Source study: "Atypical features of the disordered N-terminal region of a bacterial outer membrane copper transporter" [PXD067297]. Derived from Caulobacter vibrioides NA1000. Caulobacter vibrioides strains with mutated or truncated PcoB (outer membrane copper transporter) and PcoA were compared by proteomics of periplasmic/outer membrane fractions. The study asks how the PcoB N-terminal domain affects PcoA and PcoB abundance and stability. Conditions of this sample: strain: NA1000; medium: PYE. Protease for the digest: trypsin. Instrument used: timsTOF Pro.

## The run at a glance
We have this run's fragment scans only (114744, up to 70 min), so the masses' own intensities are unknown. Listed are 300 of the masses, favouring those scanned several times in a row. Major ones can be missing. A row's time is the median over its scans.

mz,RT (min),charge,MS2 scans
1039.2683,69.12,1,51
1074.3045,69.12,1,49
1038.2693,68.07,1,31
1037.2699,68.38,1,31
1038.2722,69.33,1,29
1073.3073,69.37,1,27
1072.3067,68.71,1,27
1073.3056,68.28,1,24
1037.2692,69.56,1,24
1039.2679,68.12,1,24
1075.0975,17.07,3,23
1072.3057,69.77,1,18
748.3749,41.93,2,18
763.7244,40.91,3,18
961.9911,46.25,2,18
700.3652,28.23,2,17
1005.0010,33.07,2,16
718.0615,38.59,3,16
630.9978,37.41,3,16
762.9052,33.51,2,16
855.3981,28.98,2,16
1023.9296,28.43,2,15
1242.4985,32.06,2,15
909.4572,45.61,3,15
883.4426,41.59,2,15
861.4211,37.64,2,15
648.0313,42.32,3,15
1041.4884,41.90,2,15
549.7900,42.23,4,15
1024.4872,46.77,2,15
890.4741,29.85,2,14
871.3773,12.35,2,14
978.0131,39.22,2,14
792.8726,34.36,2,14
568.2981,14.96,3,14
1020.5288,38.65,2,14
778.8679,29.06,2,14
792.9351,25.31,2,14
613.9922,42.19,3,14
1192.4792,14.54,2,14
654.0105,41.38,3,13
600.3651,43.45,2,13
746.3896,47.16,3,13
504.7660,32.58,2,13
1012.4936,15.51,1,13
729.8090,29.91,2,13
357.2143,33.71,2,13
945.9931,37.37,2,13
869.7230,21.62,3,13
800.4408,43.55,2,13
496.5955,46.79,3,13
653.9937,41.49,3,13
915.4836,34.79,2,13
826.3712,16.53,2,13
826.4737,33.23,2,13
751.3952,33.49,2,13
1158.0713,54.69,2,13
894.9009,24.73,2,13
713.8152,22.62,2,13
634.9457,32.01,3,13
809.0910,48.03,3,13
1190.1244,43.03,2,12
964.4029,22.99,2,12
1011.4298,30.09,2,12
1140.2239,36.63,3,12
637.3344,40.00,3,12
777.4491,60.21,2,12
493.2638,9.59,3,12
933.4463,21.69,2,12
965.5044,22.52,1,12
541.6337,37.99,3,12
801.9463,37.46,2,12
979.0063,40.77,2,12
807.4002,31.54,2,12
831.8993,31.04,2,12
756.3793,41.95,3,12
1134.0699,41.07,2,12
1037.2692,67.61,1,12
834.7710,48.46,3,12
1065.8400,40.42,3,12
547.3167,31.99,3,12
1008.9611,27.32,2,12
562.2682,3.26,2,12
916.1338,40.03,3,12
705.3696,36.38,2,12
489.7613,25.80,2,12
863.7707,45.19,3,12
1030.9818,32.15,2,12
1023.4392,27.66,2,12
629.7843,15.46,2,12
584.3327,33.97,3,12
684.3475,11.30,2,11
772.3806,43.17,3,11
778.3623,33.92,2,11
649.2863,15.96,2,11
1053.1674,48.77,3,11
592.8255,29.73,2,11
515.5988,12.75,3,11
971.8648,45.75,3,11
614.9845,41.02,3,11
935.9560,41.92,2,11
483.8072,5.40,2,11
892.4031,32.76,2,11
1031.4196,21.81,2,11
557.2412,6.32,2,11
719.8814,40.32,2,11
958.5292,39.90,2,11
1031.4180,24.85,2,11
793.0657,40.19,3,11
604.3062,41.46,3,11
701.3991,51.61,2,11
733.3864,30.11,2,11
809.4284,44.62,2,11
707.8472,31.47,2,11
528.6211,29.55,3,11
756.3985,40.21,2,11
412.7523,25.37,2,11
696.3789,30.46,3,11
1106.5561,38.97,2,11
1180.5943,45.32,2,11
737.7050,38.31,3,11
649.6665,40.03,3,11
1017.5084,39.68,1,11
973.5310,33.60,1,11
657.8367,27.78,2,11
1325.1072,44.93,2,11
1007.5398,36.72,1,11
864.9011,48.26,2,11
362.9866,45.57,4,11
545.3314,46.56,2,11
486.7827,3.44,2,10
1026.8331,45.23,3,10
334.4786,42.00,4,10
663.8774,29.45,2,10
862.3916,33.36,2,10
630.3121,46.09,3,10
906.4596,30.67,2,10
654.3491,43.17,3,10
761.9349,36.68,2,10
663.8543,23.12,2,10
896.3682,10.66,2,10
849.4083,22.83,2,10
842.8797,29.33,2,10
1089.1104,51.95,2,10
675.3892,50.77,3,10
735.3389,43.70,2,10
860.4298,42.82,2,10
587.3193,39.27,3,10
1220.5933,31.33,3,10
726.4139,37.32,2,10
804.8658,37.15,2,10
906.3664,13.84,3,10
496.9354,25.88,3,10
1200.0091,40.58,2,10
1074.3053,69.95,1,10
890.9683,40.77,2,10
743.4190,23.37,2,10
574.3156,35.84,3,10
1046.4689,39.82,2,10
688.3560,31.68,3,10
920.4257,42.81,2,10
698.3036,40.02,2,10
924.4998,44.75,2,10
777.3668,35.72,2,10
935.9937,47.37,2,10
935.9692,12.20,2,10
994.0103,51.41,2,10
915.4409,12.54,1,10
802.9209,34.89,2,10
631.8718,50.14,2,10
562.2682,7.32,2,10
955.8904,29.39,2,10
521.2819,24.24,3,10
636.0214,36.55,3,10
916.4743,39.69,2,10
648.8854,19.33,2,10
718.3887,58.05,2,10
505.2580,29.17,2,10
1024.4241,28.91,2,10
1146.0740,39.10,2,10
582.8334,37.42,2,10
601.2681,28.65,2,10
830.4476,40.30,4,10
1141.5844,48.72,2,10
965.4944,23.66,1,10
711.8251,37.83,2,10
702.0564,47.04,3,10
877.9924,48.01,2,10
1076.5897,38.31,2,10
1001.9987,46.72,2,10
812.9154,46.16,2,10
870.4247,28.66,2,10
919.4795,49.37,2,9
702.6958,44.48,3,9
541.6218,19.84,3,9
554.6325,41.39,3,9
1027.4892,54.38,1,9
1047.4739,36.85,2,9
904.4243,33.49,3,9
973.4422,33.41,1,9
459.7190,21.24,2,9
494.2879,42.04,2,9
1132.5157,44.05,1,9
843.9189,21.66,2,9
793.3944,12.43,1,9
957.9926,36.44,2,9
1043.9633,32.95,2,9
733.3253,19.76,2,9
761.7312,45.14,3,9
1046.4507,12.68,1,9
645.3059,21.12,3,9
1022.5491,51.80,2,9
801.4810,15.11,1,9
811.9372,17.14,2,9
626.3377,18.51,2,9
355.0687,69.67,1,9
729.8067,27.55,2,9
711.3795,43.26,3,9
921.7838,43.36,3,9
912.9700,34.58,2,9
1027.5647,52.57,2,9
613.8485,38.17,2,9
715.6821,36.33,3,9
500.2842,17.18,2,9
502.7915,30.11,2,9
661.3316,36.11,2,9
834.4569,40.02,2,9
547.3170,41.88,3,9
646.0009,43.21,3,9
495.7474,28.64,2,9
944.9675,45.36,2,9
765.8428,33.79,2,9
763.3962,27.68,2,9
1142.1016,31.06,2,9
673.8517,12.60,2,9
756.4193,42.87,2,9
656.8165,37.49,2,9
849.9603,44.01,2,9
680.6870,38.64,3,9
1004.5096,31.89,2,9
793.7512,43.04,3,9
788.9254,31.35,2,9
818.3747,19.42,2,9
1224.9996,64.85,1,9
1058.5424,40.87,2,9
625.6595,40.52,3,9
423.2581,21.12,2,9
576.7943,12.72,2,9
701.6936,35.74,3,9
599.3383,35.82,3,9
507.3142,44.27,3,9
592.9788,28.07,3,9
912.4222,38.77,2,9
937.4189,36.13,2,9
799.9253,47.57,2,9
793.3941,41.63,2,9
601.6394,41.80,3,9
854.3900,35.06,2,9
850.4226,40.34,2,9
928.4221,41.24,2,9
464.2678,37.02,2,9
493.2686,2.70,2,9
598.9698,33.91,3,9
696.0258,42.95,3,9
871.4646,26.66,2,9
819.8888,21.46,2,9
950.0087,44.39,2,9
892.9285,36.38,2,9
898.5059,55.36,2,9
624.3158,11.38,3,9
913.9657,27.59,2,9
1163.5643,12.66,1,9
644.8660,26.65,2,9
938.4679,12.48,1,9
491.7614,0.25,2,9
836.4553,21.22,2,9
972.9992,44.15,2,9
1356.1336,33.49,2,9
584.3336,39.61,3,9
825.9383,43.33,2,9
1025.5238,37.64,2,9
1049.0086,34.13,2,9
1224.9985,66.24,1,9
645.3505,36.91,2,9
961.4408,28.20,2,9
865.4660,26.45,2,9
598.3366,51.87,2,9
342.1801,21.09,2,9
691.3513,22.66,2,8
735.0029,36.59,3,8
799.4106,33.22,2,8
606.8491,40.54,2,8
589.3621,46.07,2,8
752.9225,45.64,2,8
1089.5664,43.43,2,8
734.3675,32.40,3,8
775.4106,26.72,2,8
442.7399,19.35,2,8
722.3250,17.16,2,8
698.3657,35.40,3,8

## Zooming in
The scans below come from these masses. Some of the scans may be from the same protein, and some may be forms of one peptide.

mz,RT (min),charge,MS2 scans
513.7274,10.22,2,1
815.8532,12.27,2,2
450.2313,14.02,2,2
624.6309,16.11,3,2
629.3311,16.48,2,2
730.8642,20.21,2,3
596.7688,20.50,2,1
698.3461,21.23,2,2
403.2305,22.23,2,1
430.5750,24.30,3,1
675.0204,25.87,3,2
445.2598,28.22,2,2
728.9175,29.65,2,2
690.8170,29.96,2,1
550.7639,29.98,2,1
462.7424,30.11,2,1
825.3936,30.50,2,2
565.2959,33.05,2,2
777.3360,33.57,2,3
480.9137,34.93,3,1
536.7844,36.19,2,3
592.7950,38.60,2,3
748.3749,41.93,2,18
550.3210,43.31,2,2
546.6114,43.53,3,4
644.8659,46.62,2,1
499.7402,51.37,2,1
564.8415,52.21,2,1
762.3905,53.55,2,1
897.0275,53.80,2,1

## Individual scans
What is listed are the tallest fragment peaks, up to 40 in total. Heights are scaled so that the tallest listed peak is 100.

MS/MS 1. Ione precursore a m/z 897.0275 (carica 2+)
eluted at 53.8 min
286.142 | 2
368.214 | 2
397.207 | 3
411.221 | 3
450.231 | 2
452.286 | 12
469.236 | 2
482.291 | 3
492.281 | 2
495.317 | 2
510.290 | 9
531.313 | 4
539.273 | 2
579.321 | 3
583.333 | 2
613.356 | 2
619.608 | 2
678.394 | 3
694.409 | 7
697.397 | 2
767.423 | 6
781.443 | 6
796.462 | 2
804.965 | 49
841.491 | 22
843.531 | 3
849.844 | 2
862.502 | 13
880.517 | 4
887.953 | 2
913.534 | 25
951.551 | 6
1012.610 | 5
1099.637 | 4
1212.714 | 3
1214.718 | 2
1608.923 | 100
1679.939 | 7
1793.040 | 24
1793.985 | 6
Fragment matches: 1608.923 [y16+], 804.965 [y16++], 913.534 [y9+], 1793.040 [precursor+], 862.502 [b9-H2O+], 452.286 [b5+], 510.290 [int. PGLEL], 1679.939 [y17+], 694.409 [b7+], 781.443 [b8+], 951.551 [b10+], 1012.610 [y10+], 531.313 [y5+], 1099.637 [y11+], 880.517 [b9+], 397.207 [int. PGLE], 1212.714 [y12+], 796.462 [y16-NH3++], 286.142 [int. IGD]
Putative peptide: LAPGLELSVAPTIGDLVK (very strong)

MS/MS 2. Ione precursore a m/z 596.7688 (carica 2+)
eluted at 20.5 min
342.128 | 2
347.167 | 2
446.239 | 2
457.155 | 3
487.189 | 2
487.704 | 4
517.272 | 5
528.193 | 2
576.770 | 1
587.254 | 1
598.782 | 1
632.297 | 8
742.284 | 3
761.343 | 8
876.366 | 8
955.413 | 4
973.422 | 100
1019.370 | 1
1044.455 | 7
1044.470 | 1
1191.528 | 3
Fragment matches: 973.422 [y9+], 632.297 [y6+], 761.343 [y7+], 876.366 [y8+], 1044.455 [y10+], 517.272 [y5+], 955.413 [y9-H2O+], 457.155 [int. PDED], 1191.528 [precursor+], 446.239 [y4+], 347.167 [y3+], 528.193 [int. PDEDA], 342.128 [int. PDE], 587.254 [precursor-H2O++]
Putative peptide: FAPDEDAVDGR selected as M+1 (strong)

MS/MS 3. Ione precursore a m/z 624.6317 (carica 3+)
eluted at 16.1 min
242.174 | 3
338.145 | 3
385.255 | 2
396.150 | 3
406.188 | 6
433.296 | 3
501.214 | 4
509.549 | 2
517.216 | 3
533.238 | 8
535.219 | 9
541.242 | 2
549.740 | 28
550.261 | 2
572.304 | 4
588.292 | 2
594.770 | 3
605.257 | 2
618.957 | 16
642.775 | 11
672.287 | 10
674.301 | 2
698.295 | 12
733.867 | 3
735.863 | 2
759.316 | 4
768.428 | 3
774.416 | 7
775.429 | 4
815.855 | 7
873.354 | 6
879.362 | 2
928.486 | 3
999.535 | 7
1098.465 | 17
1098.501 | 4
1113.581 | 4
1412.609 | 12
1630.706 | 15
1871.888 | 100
Fragment matches: 1871.888 [precursor+], 549.740 [y10++], 1098.465 [y10+], 618.957 [precursor-NH3+++], 1630.706 [y15+], 1412.609 [y13+], 698.295 [y13-NH3++], 642.775 [y12++], 672.287 [y5+], 535.219 [y4+], 815.855 [y15++], 774.416 [b7+], 999.535 [b10+], 873.354 [y7+], 406.188 [y3+], 1113.581 [b11+], 501.214 [y9++], 759.316 [y6+], 338.145 [int. HEA], 517.216 [y4-H2O+], 733.867 [b14++], 928.486 [b9+], 605.257 [y11-H2O++]
Putative peptide: KIAFQGEPGANSHEAC(cam)R (very strong)

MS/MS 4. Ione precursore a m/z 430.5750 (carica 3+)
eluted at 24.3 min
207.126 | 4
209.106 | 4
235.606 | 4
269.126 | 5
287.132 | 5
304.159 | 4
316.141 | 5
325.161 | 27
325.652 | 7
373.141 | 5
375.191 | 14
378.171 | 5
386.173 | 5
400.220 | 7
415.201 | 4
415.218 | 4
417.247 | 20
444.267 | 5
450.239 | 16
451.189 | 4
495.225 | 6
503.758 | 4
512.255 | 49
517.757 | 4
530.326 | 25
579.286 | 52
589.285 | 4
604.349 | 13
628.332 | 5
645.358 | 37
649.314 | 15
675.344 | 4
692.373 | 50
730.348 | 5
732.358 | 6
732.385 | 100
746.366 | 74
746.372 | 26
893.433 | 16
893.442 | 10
Fragment matches: 512.255 [y4+], 645.358 [precursor++], 325.161 [y5++], 746.372 [y6+], 649.314 [y5+], 375.191 [y3+], 893.442 [y7+], 495.225 [y4-NH3+], 287.132 [y2-NH3+], 304.159 [y2+], 503.758 [y8++]
Putative peptide: IVALFPHHAER (very strong)

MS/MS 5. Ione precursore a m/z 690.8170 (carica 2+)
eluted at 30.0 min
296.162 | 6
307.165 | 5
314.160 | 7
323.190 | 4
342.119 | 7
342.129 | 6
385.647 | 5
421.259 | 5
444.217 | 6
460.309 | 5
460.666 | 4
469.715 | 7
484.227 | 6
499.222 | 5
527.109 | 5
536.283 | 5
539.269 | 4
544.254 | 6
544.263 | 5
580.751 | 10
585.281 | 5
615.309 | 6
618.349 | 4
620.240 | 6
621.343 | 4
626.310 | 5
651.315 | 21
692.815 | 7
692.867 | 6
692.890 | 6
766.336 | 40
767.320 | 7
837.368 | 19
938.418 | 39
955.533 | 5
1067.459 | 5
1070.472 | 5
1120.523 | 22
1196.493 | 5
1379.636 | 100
Fragment matches: 766.336 [y6+], 938.418 [y8+], 651.315 [y5+], 837.368 [y7+], 469.715 [y8++], 615.309 [b6+], 296.162 [b3-H2O+], 1067.459 [y9+], 536.283 [y4+], 1196.493 [y10+], 544.263 [b5+], 421.259 [y3+]
Putative peptide: ALEETADDDVFR (very strong)

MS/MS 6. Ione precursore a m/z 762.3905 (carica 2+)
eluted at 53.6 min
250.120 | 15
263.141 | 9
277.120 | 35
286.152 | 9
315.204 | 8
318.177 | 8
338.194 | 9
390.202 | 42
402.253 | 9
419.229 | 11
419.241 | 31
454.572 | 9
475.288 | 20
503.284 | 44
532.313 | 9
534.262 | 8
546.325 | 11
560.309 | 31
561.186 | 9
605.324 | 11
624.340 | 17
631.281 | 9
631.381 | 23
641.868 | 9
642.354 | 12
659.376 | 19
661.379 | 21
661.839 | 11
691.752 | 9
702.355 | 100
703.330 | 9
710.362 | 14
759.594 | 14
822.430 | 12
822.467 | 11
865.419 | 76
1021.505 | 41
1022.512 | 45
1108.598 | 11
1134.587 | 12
Fragment matches: 702.355 [y6+], 865.419 [y7+], 1022.512 [y9+ isotope], 503.284 [b4+], 390.202 [b3+], 1021.505 [y9+], 277.120 [b2+], 560.309 [b5+], 419.241 [y3+], 631.381 [a6+], 475.288 [a4+], 659.376 [b6+], 624.340 [y11++], 822.430 [b7+], 1134.587 [y10+], 263.141 [int. VY], 532.313 [a5+], 534.262 [y4+]
Putative peptide: FEILGVYPADPFR (strong)

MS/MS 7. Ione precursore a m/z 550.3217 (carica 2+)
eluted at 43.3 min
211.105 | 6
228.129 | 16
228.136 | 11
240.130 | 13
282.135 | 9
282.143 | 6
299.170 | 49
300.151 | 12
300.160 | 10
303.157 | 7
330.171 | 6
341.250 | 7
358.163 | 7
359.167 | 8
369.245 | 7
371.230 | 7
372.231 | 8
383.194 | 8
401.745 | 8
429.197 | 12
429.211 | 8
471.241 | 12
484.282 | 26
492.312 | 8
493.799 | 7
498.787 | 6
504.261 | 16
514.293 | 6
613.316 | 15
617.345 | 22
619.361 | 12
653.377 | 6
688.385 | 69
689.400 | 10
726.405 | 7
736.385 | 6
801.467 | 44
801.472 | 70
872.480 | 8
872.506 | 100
Fragment matches: 872.506 [y8+], 801.472 [y7+], 688.385 [y6+], 299.170 [b3+], 617.345 [y5+], 504.261 [y4+], 471.241 [int. LDEL], 429.197 [int. ALDE], 228.136 [b2+], 371.230 [y3-H2O+], 211.105 [b2-NH3+], 282.143 [b3-NH3+]
Putative peptide: NLALALDELK (very strong)

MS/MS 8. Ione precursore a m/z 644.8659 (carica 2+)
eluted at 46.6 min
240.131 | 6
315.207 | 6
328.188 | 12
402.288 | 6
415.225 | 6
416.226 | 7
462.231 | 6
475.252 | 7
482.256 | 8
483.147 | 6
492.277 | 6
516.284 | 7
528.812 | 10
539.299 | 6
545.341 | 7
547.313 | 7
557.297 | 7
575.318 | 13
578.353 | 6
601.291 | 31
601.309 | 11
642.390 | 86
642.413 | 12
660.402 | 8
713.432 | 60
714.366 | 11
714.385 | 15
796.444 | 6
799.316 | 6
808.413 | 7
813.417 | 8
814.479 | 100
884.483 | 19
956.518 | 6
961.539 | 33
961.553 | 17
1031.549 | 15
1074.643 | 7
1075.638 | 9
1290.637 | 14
Fragment matches: 814.479 [y8+], 642.390 [y6+], 713.432 [y7+], 961.553 [y9+], 328.188 [b3+], 528.812 [y10-H2O++], 1075.638 [y10+ isotope], 813.417 [b8-H2O+], 475.252 [b4+], 1074.643 [y10+], 545.341 [y5+], 578.353 [y11-H2O++]
Putative peptide: DVLFTAPSGLIR (very strong)

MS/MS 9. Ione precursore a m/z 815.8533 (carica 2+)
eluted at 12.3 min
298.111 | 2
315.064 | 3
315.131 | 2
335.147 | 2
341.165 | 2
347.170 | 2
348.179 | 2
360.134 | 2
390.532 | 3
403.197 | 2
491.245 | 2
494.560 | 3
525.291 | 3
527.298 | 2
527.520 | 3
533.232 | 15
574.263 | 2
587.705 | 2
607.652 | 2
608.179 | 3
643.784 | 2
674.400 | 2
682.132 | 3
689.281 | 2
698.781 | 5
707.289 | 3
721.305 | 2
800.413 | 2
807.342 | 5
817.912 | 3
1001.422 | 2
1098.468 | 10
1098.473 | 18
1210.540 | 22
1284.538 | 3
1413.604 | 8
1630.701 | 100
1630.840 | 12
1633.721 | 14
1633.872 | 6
Fragment matches: 1630.701 [precursor+], 1098.473 [y10+], 533.232 [b5+], 807.342 [precursor-NH3++], 1284.538 [y12+], 335.147 [y2+], 1001.422 [y9+], 347.170 [b3+]
Putative peptide: AFQGEPGANSHEAC(cam)R (moderate)

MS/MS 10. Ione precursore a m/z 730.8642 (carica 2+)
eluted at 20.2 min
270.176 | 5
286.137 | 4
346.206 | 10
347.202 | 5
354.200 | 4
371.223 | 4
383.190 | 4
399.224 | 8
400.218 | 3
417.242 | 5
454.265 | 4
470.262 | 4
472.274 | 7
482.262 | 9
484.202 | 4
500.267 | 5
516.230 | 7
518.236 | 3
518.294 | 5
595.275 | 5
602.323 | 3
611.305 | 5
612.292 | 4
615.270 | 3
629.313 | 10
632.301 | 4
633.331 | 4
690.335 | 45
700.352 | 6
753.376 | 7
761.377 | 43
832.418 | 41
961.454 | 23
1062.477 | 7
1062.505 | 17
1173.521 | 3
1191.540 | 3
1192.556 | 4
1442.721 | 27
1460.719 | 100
Fragment matches: 1460.719 [precursor+], 690.335 [y8+], 761.377 [y9+], 832.418 [y10+], 961.454 [y11+], 1062.505 [y12+], 629.313 [b6+], 346.206 [y4+], 482.262 [b5-H2O+], 399.224 [b4+], 753.376 [b8-H2O+], 472.274 [a5+], 700.352 [b7+], 417.242 [y5+], 518.294 [y6+], 500.267 [b5+], 611.305 [b6-H2O+], 270.176 [b3+], 633.331 [y7+], 286.137 [int. GVE], 1173.521 [y13-H2O+], 400.218 [y5-NH3+], 1191.540 [y13+]
Putative peptide: LGVETEAAGDTAGAAK (very strong)

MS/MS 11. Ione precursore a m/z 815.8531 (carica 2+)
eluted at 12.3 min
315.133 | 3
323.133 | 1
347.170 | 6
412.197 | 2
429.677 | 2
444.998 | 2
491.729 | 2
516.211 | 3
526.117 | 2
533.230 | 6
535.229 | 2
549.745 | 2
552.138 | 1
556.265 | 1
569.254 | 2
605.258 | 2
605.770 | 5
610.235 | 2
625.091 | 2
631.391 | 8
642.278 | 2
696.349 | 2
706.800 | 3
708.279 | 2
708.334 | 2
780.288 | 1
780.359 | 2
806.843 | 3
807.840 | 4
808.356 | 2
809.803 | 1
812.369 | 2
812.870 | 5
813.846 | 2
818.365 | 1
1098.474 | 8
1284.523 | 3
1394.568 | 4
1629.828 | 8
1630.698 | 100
Relative to scan 3, this peptide measures about 241.18 Da lighter. The peaks in common include that scan's y4+, y10+ and y10++. Moved by the same mass: that scan's b7+ to 533.230 (b5+ here).
Fragment matches: 1630.698 [precursor+], 1098.474 [y10+], 533.230 [b5+], 347.170 [b3+], 1394.568 [y13-H2O+], 706.800 [y13++], 516.211 [b5-NH3+], 1284.523 [y12+], 806.843 [precursor-H2O++], 549.745 [y10++], 535.229 [y4+], 605.258 [y11-H2O++]
Putative peptide: AFQGEPGANSHEAC(cam)R (moderate)

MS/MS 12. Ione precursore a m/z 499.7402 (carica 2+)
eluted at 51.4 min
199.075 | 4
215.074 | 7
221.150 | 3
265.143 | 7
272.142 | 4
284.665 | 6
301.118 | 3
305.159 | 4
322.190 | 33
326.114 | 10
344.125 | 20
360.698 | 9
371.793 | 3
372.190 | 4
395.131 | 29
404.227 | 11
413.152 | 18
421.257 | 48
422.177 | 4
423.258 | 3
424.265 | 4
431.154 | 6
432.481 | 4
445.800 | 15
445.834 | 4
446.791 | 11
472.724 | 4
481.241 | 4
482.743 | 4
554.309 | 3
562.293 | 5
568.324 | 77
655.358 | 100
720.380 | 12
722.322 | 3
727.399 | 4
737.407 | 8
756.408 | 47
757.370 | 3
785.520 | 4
Fragment matches: 655.358 [y5+], 568.324 [y4+], 421.257 [y3+], 756.408 [y6+], 322.190 [y2+], 344.125 [b3+], 413.152 [b4-H2O+], 404.227 [y3-NH3+], 326.114 [b3-H2O+], 284.665 [y4++], 431.154 [b4+], 305.159 [y2-NH3+], 481.241 [int. SFVF]
Putative peptide: C(pyrocam)VTSFVFR (moderate)

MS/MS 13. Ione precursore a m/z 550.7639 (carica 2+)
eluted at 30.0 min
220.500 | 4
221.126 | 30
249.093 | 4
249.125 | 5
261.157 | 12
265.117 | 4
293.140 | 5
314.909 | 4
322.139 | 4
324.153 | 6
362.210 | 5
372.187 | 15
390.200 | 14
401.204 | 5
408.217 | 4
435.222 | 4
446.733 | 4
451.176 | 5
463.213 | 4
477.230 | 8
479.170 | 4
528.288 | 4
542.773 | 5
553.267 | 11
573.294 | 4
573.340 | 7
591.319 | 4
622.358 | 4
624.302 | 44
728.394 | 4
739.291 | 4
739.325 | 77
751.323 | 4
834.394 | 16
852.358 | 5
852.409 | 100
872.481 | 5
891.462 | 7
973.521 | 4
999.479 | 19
Fragment matches: 852.409 [y7+], 739.325 [y6+], 624.302 [y5+], 221.126 [a2+], 999.479 [y8+], 834.394 [y7-H2O+], 372.187 [y3-H2O+], 390.200 [y3+], 261.157 [y2+], 553.267 [y4+], 477.230 [b4+], 249.125 [b2+], 362.210 [b3+]
Putative peptide: TFLDAYENK (very strong)

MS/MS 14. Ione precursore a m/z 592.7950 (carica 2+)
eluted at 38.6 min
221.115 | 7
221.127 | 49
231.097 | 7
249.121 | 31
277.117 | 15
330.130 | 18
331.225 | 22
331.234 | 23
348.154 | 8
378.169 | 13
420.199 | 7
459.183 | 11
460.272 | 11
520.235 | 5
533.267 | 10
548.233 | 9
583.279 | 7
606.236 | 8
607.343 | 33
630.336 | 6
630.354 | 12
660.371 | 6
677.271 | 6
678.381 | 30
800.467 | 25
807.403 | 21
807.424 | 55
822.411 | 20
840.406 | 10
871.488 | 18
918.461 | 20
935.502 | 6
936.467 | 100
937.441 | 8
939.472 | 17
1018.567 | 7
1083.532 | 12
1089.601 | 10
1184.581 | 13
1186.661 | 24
Fragment matches: 936.467 [y8+], 807.424 [y7+], 221.127 [a2+], 607.343 [y5+], 249.121 [b2+], 678.381 [y6+], 331.234 [y3+], 918.461 [y8-H2O+], 330.130 [int. EEA], 277.117 [int. FE], 378.169 [b3+], 1184.581 [precursor+], 1083.532 [y9+], 460.272 [y4+], 533.267 [y9-H2O++], 348.154 [int. EAF], 660.371 [y6-H2O+]
Putative peptide: TFEEAFEAIK (very strong)

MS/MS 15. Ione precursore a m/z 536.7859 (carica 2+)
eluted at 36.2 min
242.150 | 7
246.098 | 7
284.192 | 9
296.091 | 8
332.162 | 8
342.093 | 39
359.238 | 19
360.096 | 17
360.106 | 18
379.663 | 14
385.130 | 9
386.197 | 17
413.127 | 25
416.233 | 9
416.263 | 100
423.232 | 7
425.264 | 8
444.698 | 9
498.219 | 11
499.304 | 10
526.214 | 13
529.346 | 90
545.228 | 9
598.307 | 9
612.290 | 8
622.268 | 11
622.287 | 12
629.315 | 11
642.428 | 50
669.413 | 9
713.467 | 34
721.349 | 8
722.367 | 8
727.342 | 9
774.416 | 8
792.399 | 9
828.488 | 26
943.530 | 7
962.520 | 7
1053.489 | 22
Fragment matches: 416.263 [y4+], 529.346 [y5+], 642.428 [y6+], 342.093 [b3-H2O+], 713.467 [y7+], 828.488 [y8+], 413.127 [b4-H2O+], 359.238 [y3+], 360.106 [b3+], 526.214 [b5-H2O+], 242.150 [int. LGA], 943.530 [y9+]
Putative peptide: EDDALLGAIR (very strong)

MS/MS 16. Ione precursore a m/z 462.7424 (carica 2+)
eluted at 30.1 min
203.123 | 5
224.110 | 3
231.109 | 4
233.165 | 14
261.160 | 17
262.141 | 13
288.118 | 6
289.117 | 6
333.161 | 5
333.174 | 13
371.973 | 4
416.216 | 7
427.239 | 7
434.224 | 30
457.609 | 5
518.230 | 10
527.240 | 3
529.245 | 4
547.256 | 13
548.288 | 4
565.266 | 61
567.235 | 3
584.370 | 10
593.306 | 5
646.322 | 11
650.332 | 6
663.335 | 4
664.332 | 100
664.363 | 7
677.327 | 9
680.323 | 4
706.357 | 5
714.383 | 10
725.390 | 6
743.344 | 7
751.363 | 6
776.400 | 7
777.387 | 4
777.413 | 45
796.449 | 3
Fragment matches: 664.332 [y6+], 565.266 [y5+], 777.413 [y7+], 434.224 [y4+], 261.160 [b2+], 233.165 [a2+], 333.174 [y3+], 262.141 [y2+], 547.256 [y5-H2O+], 646.322 [y6-H2O+], 416.216 [y4-H2O+], 288.118 [int. TAD]
Putative peptide: FLVMTADK (strong)

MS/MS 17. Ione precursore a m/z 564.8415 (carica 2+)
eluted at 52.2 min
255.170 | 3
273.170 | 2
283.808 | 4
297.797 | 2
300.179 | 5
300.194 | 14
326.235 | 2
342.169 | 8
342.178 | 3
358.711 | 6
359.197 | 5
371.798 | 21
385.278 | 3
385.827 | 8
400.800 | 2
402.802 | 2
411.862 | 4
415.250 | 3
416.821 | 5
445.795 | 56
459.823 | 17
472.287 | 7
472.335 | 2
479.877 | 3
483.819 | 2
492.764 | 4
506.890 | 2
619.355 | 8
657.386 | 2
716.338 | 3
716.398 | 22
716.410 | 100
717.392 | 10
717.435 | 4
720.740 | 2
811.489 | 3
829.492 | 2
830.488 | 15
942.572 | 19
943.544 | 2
Fragment matches: 716.410 [y6+], 942.572 [y8+], 300.194 [b3+], 619.355 [y5+], 472.287 [y4+], 358.711 [y6++], 359.197 [y3+], 811.489 [y7-H2O+], 342.178 [y3-NH3+], 415.250 [y7++], 829.492 [y7+], 657.386 [b6+]
Putative peptide: SVLLPFLSPR (very strong)

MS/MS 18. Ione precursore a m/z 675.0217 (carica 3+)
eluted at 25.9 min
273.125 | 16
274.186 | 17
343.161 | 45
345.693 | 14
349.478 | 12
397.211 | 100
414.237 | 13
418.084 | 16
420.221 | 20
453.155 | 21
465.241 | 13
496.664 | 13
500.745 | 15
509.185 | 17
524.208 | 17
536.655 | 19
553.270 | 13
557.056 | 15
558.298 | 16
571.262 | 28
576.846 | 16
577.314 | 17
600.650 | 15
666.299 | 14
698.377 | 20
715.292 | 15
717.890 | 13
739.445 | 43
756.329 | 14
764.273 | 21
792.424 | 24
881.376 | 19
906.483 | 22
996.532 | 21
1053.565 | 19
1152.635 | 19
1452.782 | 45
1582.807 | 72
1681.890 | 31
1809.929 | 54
Fragment matches: 1809.929 [y17+], 343.161 [b3+], 1452.782 [y14+], 739.445 [y6+], 571.262 [b5+], 996.532 [y8+], 698.377 [y13++], 1053.565 [y9+], 1152.635 [y10+], 553.270 [b5-H2O+], 717.890 [y14-H2O++]
Putative peptide: VNEVEGSGVVGEQPELKPR (strong)

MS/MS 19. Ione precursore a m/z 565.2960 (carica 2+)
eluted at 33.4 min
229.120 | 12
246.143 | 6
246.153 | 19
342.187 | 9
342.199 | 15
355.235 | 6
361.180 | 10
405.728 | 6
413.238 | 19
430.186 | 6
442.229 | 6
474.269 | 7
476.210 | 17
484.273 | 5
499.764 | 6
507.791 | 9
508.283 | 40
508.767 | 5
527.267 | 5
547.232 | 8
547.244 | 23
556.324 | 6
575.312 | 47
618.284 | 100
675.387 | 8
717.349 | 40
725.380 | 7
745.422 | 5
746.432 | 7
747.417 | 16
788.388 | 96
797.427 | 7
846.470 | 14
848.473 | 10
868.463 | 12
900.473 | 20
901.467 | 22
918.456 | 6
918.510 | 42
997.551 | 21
Fragment matches: 618.284 [y6+], 788.388 [y8+], 717.349 [y7+], 547.244 [y5+], 901.467 [y9+], 997.551 [y10-NH3+], 246.153 [y2+], 413.238 [b4+], 476.210 [y4+], 342.199 [b3+], 229.120 [b2+], 361.180 [y3+], 507.791 [y10++], 442.229 [y9-H2O++], 355.235 [int. IAVA]
Putative peptide: DLIAVAADDAR (very strong)

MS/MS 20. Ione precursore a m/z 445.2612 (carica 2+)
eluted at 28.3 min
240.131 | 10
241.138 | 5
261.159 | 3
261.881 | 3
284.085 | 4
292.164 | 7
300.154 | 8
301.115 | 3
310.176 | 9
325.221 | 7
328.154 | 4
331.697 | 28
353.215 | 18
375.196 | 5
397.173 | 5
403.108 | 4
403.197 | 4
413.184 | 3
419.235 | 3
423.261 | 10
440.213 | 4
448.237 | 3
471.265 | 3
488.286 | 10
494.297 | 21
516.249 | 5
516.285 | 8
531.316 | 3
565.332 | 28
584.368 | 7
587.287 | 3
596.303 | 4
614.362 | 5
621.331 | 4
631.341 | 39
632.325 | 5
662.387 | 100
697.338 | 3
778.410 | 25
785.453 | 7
Fragment matches: 662.387 [y6+], 565.332 [y5+], 331.697 [y6++], 494.297 [y4+], 423.261 [y3+], 310.176 [y2+], 292.164 [y2-H2O+]
Putative peptide: NLPAALYK (very strong)

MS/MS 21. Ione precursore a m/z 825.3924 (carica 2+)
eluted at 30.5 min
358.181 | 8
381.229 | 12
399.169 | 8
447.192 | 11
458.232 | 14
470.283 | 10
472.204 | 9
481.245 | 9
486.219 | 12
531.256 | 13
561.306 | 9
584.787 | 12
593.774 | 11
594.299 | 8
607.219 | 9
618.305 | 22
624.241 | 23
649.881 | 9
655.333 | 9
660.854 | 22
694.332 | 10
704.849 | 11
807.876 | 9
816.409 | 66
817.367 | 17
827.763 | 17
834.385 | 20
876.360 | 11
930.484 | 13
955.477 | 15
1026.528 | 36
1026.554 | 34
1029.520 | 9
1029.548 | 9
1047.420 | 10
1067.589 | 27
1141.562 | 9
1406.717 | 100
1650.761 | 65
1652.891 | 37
Fragment matches: 816.409 [y8+], 1026.528 [y10+], 624.241 [b5+], 618.305 [y6+], 834.385 [b7+], 817.367 [b7-NH3+], 584.787 [y11-H2O++], 447.192 [b4-NH3+], 694.332 [y13++], 607.219 [b5-NH3+]
Putative peptide: YVSNC(cam)PLPTPSGAMR (strong)

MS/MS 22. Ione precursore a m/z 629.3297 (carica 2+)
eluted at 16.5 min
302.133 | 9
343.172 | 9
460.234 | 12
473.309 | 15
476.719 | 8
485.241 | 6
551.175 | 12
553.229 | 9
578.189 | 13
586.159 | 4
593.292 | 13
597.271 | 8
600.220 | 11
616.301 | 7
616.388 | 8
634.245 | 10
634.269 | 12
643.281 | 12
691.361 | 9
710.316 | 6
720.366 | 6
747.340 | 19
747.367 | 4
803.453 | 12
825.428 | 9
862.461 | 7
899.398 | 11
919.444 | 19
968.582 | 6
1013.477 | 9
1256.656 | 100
Fragment matches: 473.309 [y4+], 643.281 [b6+], 899.398 [b9+], 343.172 [b3+], 1013.477 [y10-NH3+]
Putative peptide: ARDDANAANVLK (strong)

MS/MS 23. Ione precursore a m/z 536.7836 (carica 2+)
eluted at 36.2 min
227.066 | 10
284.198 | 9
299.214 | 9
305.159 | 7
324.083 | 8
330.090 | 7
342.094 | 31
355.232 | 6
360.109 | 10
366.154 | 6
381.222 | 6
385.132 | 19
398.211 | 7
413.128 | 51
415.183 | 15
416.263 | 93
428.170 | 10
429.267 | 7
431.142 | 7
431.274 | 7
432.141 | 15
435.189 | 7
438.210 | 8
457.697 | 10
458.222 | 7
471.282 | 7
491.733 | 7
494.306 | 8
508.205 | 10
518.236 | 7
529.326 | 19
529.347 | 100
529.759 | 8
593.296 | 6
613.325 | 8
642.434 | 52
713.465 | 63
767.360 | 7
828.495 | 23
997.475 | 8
Same precursor as scan 15 and at about the same time. Recurring here: scan 15's y4+, y5+, y6+, y7+ and y8+.
Fragment matches: 529.347 [y5+], 416.263 [y4+], 713.465 [y7+], 642.434 [y6+], 413.128 [b4-H2O+], 342.094 [b3-H2O+], 828.495 [y8+], 415.183 [int. DDAL], 227.066 [b2-H2O+], 284.198 [int. LLG], 431.142 [b4+], 767.360 [b8-H2O+], 355.232 [int. ALLG]
Putative peptide: EDDALLGAIR (very strong)

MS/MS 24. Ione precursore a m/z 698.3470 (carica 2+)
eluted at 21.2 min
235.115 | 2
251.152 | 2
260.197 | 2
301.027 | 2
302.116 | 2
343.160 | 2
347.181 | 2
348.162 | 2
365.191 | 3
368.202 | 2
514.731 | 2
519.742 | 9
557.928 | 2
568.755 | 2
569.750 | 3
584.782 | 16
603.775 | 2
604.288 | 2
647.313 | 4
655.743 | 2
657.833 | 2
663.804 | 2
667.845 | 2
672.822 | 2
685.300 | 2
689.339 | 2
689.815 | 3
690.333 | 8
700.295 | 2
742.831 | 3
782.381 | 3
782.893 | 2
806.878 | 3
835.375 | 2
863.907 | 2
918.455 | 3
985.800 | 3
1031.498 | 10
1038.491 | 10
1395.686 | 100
Fragment matches: 1395.686 [precursor+], 584.782 [y11++], 1031.498 [y10+], 365.191 [b3+], 260.197 [y2+], 347.181 [b3-H2O+], 689.339 [precursor-H2O++], 568.755 [b11++]
Putative peptide: NLHNDGDVEAALK (strong)

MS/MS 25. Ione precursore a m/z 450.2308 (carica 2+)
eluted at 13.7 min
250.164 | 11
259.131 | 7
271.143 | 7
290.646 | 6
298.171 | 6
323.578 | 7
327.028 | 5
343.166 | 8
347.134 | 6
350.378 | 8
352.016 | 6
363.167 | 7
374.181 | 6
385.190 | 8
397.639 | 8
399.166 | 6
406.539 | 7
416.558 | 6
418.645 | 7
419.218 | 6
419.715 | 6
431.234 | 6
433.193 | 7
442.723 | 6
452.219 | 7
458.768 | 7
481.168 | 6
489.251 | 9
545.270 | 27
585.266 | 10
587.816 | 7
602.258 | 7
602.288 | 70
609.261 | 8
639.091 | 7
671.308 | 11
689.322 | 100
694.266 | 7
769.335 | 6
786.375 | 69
Fragment matches: 689.322 [y7+], 602.288 [y6+], 786.375 [y8+], 545.270 [y5+], 671.308 [y7-H2O+], 585.266 [y6-NH3+], 298.171 [b3+]
Putative peptide: LPSGPSDAR (very strong)

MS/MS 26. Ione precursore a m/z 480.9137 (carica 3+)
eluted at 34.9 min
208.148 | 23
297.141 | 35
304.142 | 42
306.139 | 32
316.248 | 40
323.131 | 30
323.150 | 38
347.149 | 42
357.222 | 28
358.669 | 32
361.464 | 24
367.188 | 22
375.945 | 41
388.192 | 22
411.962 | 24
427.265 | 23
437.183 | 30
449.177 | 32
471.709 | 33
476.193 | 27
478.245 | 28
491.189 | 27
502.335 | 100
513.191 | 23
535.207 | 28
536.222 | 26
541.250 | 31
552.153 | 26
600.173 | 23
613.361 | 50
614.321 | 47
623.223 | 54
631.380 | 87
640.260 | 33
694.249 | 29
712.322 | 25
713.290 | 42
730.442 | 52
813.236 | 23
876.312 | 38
Fragment matches: 502.335 [y4+], 631.380 [y5+], 623.223 [b6-NH3+], 730.442 [y6+], 613.361 [y5-H2O+], 347.149 [b7-H2O++], 323.150 [b3+], 640.260 [b6+], 694.249 [b7-NH3+]
Putative peptide: QGHMADAVETLIR (strong)

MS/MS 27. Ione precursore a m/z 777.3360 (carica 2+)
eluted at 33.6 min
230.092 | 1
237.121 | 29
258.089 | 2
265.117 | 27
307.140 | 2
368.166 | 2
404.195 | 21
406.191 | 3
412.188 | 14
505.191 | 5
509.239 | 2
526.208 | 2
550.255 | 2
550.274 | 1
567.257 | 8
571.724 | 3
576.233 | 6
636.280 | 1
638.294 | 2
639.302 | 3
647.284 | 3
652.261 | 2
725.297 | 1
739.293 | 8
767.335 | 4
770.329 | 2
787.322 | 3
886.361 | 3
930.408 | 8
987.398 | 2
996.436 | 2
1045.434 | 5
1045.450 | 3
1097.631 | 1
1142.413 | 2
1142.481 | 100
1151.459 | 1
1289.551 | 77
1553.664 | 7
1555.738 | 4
Fragment matches: 1142.481 [y9+], 1289.551 [y10+], 237.121 [a2+], 265.117 [b2+], 404.195 [y3+], 412.188 [b3+], 567.257 [y4+], 930.408 [y7+], 739.293 [int. PDYEAY], 1553.664 [precursor+], 505.191 [int. PDYE], 1045.434 [y8+], 767.335 [y6+], 787.322 [b6+], 307.140 [y2+], 638.294 [y5+], 509.239 [b4+], 258.089 [int. PC(cam)], 987.398 [b8+], 636.280 [y10-H2O++]
Putative peptide: TYFPDYEAYPC(cam)K (very strong)

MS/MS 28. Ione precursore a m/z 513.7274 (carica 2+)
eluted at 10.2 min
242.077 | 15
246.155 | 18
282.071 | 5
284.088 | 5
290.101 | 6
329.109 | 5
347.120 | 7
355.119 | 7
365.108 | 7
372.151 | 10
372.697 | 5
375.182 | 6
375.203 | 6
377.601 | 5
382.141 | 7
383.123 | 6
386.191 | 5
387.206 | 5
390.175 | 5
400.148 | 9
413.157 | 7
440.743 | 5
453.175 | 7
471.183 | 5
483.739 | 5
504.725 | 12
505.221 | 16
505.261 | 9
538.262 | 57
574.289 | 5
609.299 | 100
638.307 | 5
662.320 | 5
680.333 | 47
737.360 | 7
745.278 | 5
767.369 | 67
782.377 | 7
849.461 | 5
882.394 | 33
Fragment matches: 609.299 [y5+], 767.369 [y7+], 538.262 [y4+], 680.333 [y6+], 882.394 [y8+], 246.155 [y2+], 242.077 [b3-H2O+], 504.725 [precursor-H2O++], 400.148 [b5-H2O+], 347.120 [b4+], 375.203 [y3+], 375.182 [y7-H2O++], 290.101 [int. SDS], 471.183 [b6-H2O+], 662.320 [y6-H2O+], 329.109 [b4-H2O+]
Putative peptide: GSDSAAYEAR (very strong)

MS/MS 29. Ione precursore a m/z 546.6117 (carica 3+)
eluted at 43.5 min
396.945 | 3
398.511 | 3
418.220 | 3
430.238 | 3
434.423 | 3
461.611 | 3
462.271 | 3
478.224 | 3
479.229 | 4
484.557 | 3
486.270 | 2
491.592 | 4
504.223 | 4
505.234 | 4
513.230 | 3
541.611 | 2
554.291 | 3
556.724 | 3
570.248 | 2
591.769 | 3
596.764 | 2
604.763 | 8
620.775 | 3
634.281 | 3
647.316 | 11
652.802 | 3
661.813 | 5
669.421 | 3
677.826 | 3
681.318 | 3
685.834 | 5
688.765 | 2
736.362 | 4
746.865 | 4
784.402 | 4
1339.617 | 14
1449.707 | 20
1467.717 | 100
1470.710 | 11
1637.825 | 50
Fragment matches: none
Putative peptide: unknown

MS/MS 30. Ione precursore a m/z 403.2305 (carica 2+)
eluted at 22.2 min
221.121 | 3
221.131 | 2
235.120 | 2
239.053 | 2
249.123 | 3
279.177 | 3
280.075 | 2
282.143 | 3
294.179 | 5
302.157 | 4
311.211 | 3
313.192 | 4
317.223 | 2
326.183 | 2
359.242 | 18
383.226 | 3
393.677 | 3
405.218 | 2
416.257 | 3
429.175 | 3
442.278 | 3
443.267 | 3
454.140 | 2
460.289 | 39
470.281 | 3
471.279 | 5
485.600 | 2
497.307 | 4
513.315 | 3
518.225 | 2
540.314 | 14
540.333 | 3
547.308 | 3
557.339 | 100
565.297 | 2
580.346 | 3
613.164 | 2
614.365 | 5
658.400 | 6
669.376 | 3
Fragment matches: 557.339 [y5+], 460.289 [y4+], 359.242 [y3+], 540.314 [y5-NH3+], 658.400 [y6+], 442.278 [y4-H2O+], 443.267 [y4-NH3+], 279.177 [y5++], 249.123 [b2+], 221.131 [a2+]
Putative peptide: FTPTIAR (strong)

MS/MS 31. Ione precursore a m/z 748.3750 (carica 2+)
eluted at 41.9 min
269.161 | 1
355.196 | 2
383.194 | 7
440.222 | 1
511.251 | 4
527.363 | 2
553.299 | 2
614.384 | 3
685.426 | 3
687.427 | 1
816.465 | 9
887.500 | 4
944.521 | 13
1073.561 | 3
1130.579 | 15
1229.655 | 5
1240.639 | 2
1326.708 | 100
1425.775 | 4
Fragment matches: none
Putative peptide: none found
Some peaks fit a peptide that may have been co-isolated: AVPVGEGAMASLIGPK (2+), giving 553.299 [b6+], 614.384 [y6+], 685.426 [y7+], 816.465 [y8+], 887.500 [y9+], 944.521 [y10+], 1073.561 [y11+], 1229.655 [y13+], 1326.708 [y14+], 1425.775 [y15+]

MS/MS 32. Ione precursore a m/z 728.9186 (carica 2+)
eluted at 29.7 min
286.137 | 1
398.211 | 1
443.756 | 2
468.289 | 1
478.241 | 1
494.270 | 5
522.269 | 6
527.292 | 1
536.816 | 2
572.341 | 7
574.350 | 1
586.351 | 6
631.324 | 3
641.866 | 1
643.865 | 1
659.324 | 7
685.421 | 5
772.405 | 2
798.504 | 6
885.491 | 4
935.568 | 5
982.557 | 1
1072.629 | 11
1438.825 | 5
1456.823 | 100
Fragment matches: 1456.823 [precursor+], 1072.629 [y10+], 572.341 [y6+], 659.324 [b6+], 522.269 [b5+], 586.351 [y11++], 798.504 [y8+], 685.421 [y7+], 935.568 [y9+], 494.270 [a5+], 885.491 [b8+], 536.816 [y10++], 772.405 [b7+], 643.865 [y12++], 286.137 [b3+], 468.289 [y9++], 527.292 [b10++], 982.557 [b9+]
Putative peptide: VADVHHLLPASGLK (very strong)

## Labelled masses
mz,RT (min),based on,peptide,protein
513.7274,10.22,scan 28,GSDSAAYEAR,apaG
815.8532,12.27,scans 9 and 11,AFQGEPGANSHEAC(cam)R (uncertain),"prephenate dehydratase (A0A0H3CAK0), if the peptide is right"
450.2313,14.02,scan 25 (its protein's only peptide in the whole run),LPSGPSDAR,"Transporter, major facilitator superfamily (A0A0H3CAG1) (rests on one peptide)"
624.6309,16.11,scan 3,KIAFQGEPGANSHEAC(cam)R,prephenate dehydratase (A0A0H3CAK0)
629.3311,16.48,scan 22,ARDDANAANVLK,Sensory/regulatory protein RpfC (A0A0H3CC19)
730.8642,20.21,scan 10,LGVETEAAGDTAGAAK,prephenate dehydratase (A0A0H3CAK0)
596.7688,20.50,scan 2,FAPDEDAVDGR selected as M+1,Uncharacterized protein (A0A0H3C9L7)
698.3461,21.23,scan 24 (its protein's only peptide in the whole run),NLHNDGDVEAALK,"Membrane-bound aldehyde dehydrogenase, large subunit (A0A0H3CA84) (rests on one peptide)"
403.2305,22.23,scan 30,FTPTIAR,PerM-family permease (A0A0H3C5X4)
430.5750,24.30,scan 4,IVALFPHHAER,PerM-family permease (A0A0H3C5X4)
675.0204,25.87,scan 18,VNEVEGSGVVGEQPELKPR,apaG
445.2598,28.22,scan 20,NLPAALYK,prephenate dehydratase (A0A0H3CAK0)
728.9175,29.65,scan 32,VADVHHLLPASGLK,prephenate dehydratase (A0A0H3CAK0)
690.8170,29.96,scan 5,ALEETADDDVFR,Sensory/regulatory protein RpfC (A0A0H3CC19)
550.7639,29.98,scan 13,TFLDAYENK,ADP-ribosylglycohydrolase (A0A0H3C947)
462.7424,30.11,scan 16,FLVMTADK,prephenate dehydratase (A0A0H3CAK0)
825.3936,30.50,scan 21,YVSNC(cam)PLPTPSGAMR,apaG
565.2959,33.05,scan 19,DLIAVAADDAR,recG
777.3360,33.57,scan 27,TYFPDYEAYPC(cam)K,prephenate dehydratase (A0A0H3CAK0)
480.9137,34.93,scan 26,QGHMADAVETLIR,Ribosomal-protein-S5-alanine acetyltransferase (A0A0H3CF45)
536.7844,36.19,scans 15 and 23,EDDALLGAIR,Ribosomal-protein-S5-alanine acetyltransferase (A0A0H3CF45)
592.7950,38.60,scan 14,TFEEAFEAIK,prephenate dehydratase (A0A0H3CAK0)
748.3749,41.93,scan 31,unknown,-
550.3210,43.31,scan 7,NLALALDELK,prephenate dehydratase (A0A0H3CAK0)
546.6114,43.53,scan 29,unknown,-
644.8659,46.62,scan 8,DVLFTAPSGLIR,recG
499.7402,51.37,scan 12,C(pyrocam)VTSFVFR (uncertain),"prephenate dehydratase (A0A0H3CAK0), if the peptide is right"
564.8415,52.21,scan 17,SVLLPFLSPR,Ribosomal-protein-S5-alanine acetyltransferase (A0A0H3CF45)
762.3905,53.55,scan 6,FEILGVYPADPFR,prephenate dehydratase (A0A0H3CAK0)
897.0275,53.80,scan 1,LAPGLELSVAPTIGDLVK,PerM-family permease (A0A0H3C5X4)

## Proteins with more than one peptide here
- Scans 1, 4 and 30: 3 peptides of PerM-family permease (CCNA_00087, A0A0H3C5X4). These scans cover residues 110-134 and 177-187 of its 369 residues.
- Scans 3, 6, 7, 10, 14, 16, 20, 27 and 32: 9 peptides of prephenate dehydratase (CCNA_03028, A0A0H3CAK0). These scans cover residues 6-44, 63-76, 120-135, 176-183, 204-211, 252-261 and 267-279 of its 283 residues. Scans 9, 11 and 12 may belong here too.
- Scans 5 and 22: 2 peptides of Sensory/regulatory protein RpfC (CCNA_03326, A0A0H3CC19). These scans cover residues 225-236 and 266-277 of its 657 residues.
- Scans 8 and 19: 2 peptides of ATP-dependent DNA helicase recG (recG, A0A0H3C9J8). These scans cover residues 37-48 and 652-662 of its 698 residues.
- Scans 15, 17, 23 and 26: 3 peptides of Ribosomal-protein-S5-alanine acetyltransferase (CCNA_03508, A0A0H3CF45). These scans cover residues 2-11, 87-96 and 121-133 of its 192 residues.
- Scans 18, 21 and 28: 3 peptides of Protein ApaG (apaG, Q9A655). These scans cover residues 6-15, 71-89 and 94-108 of its 140 residues.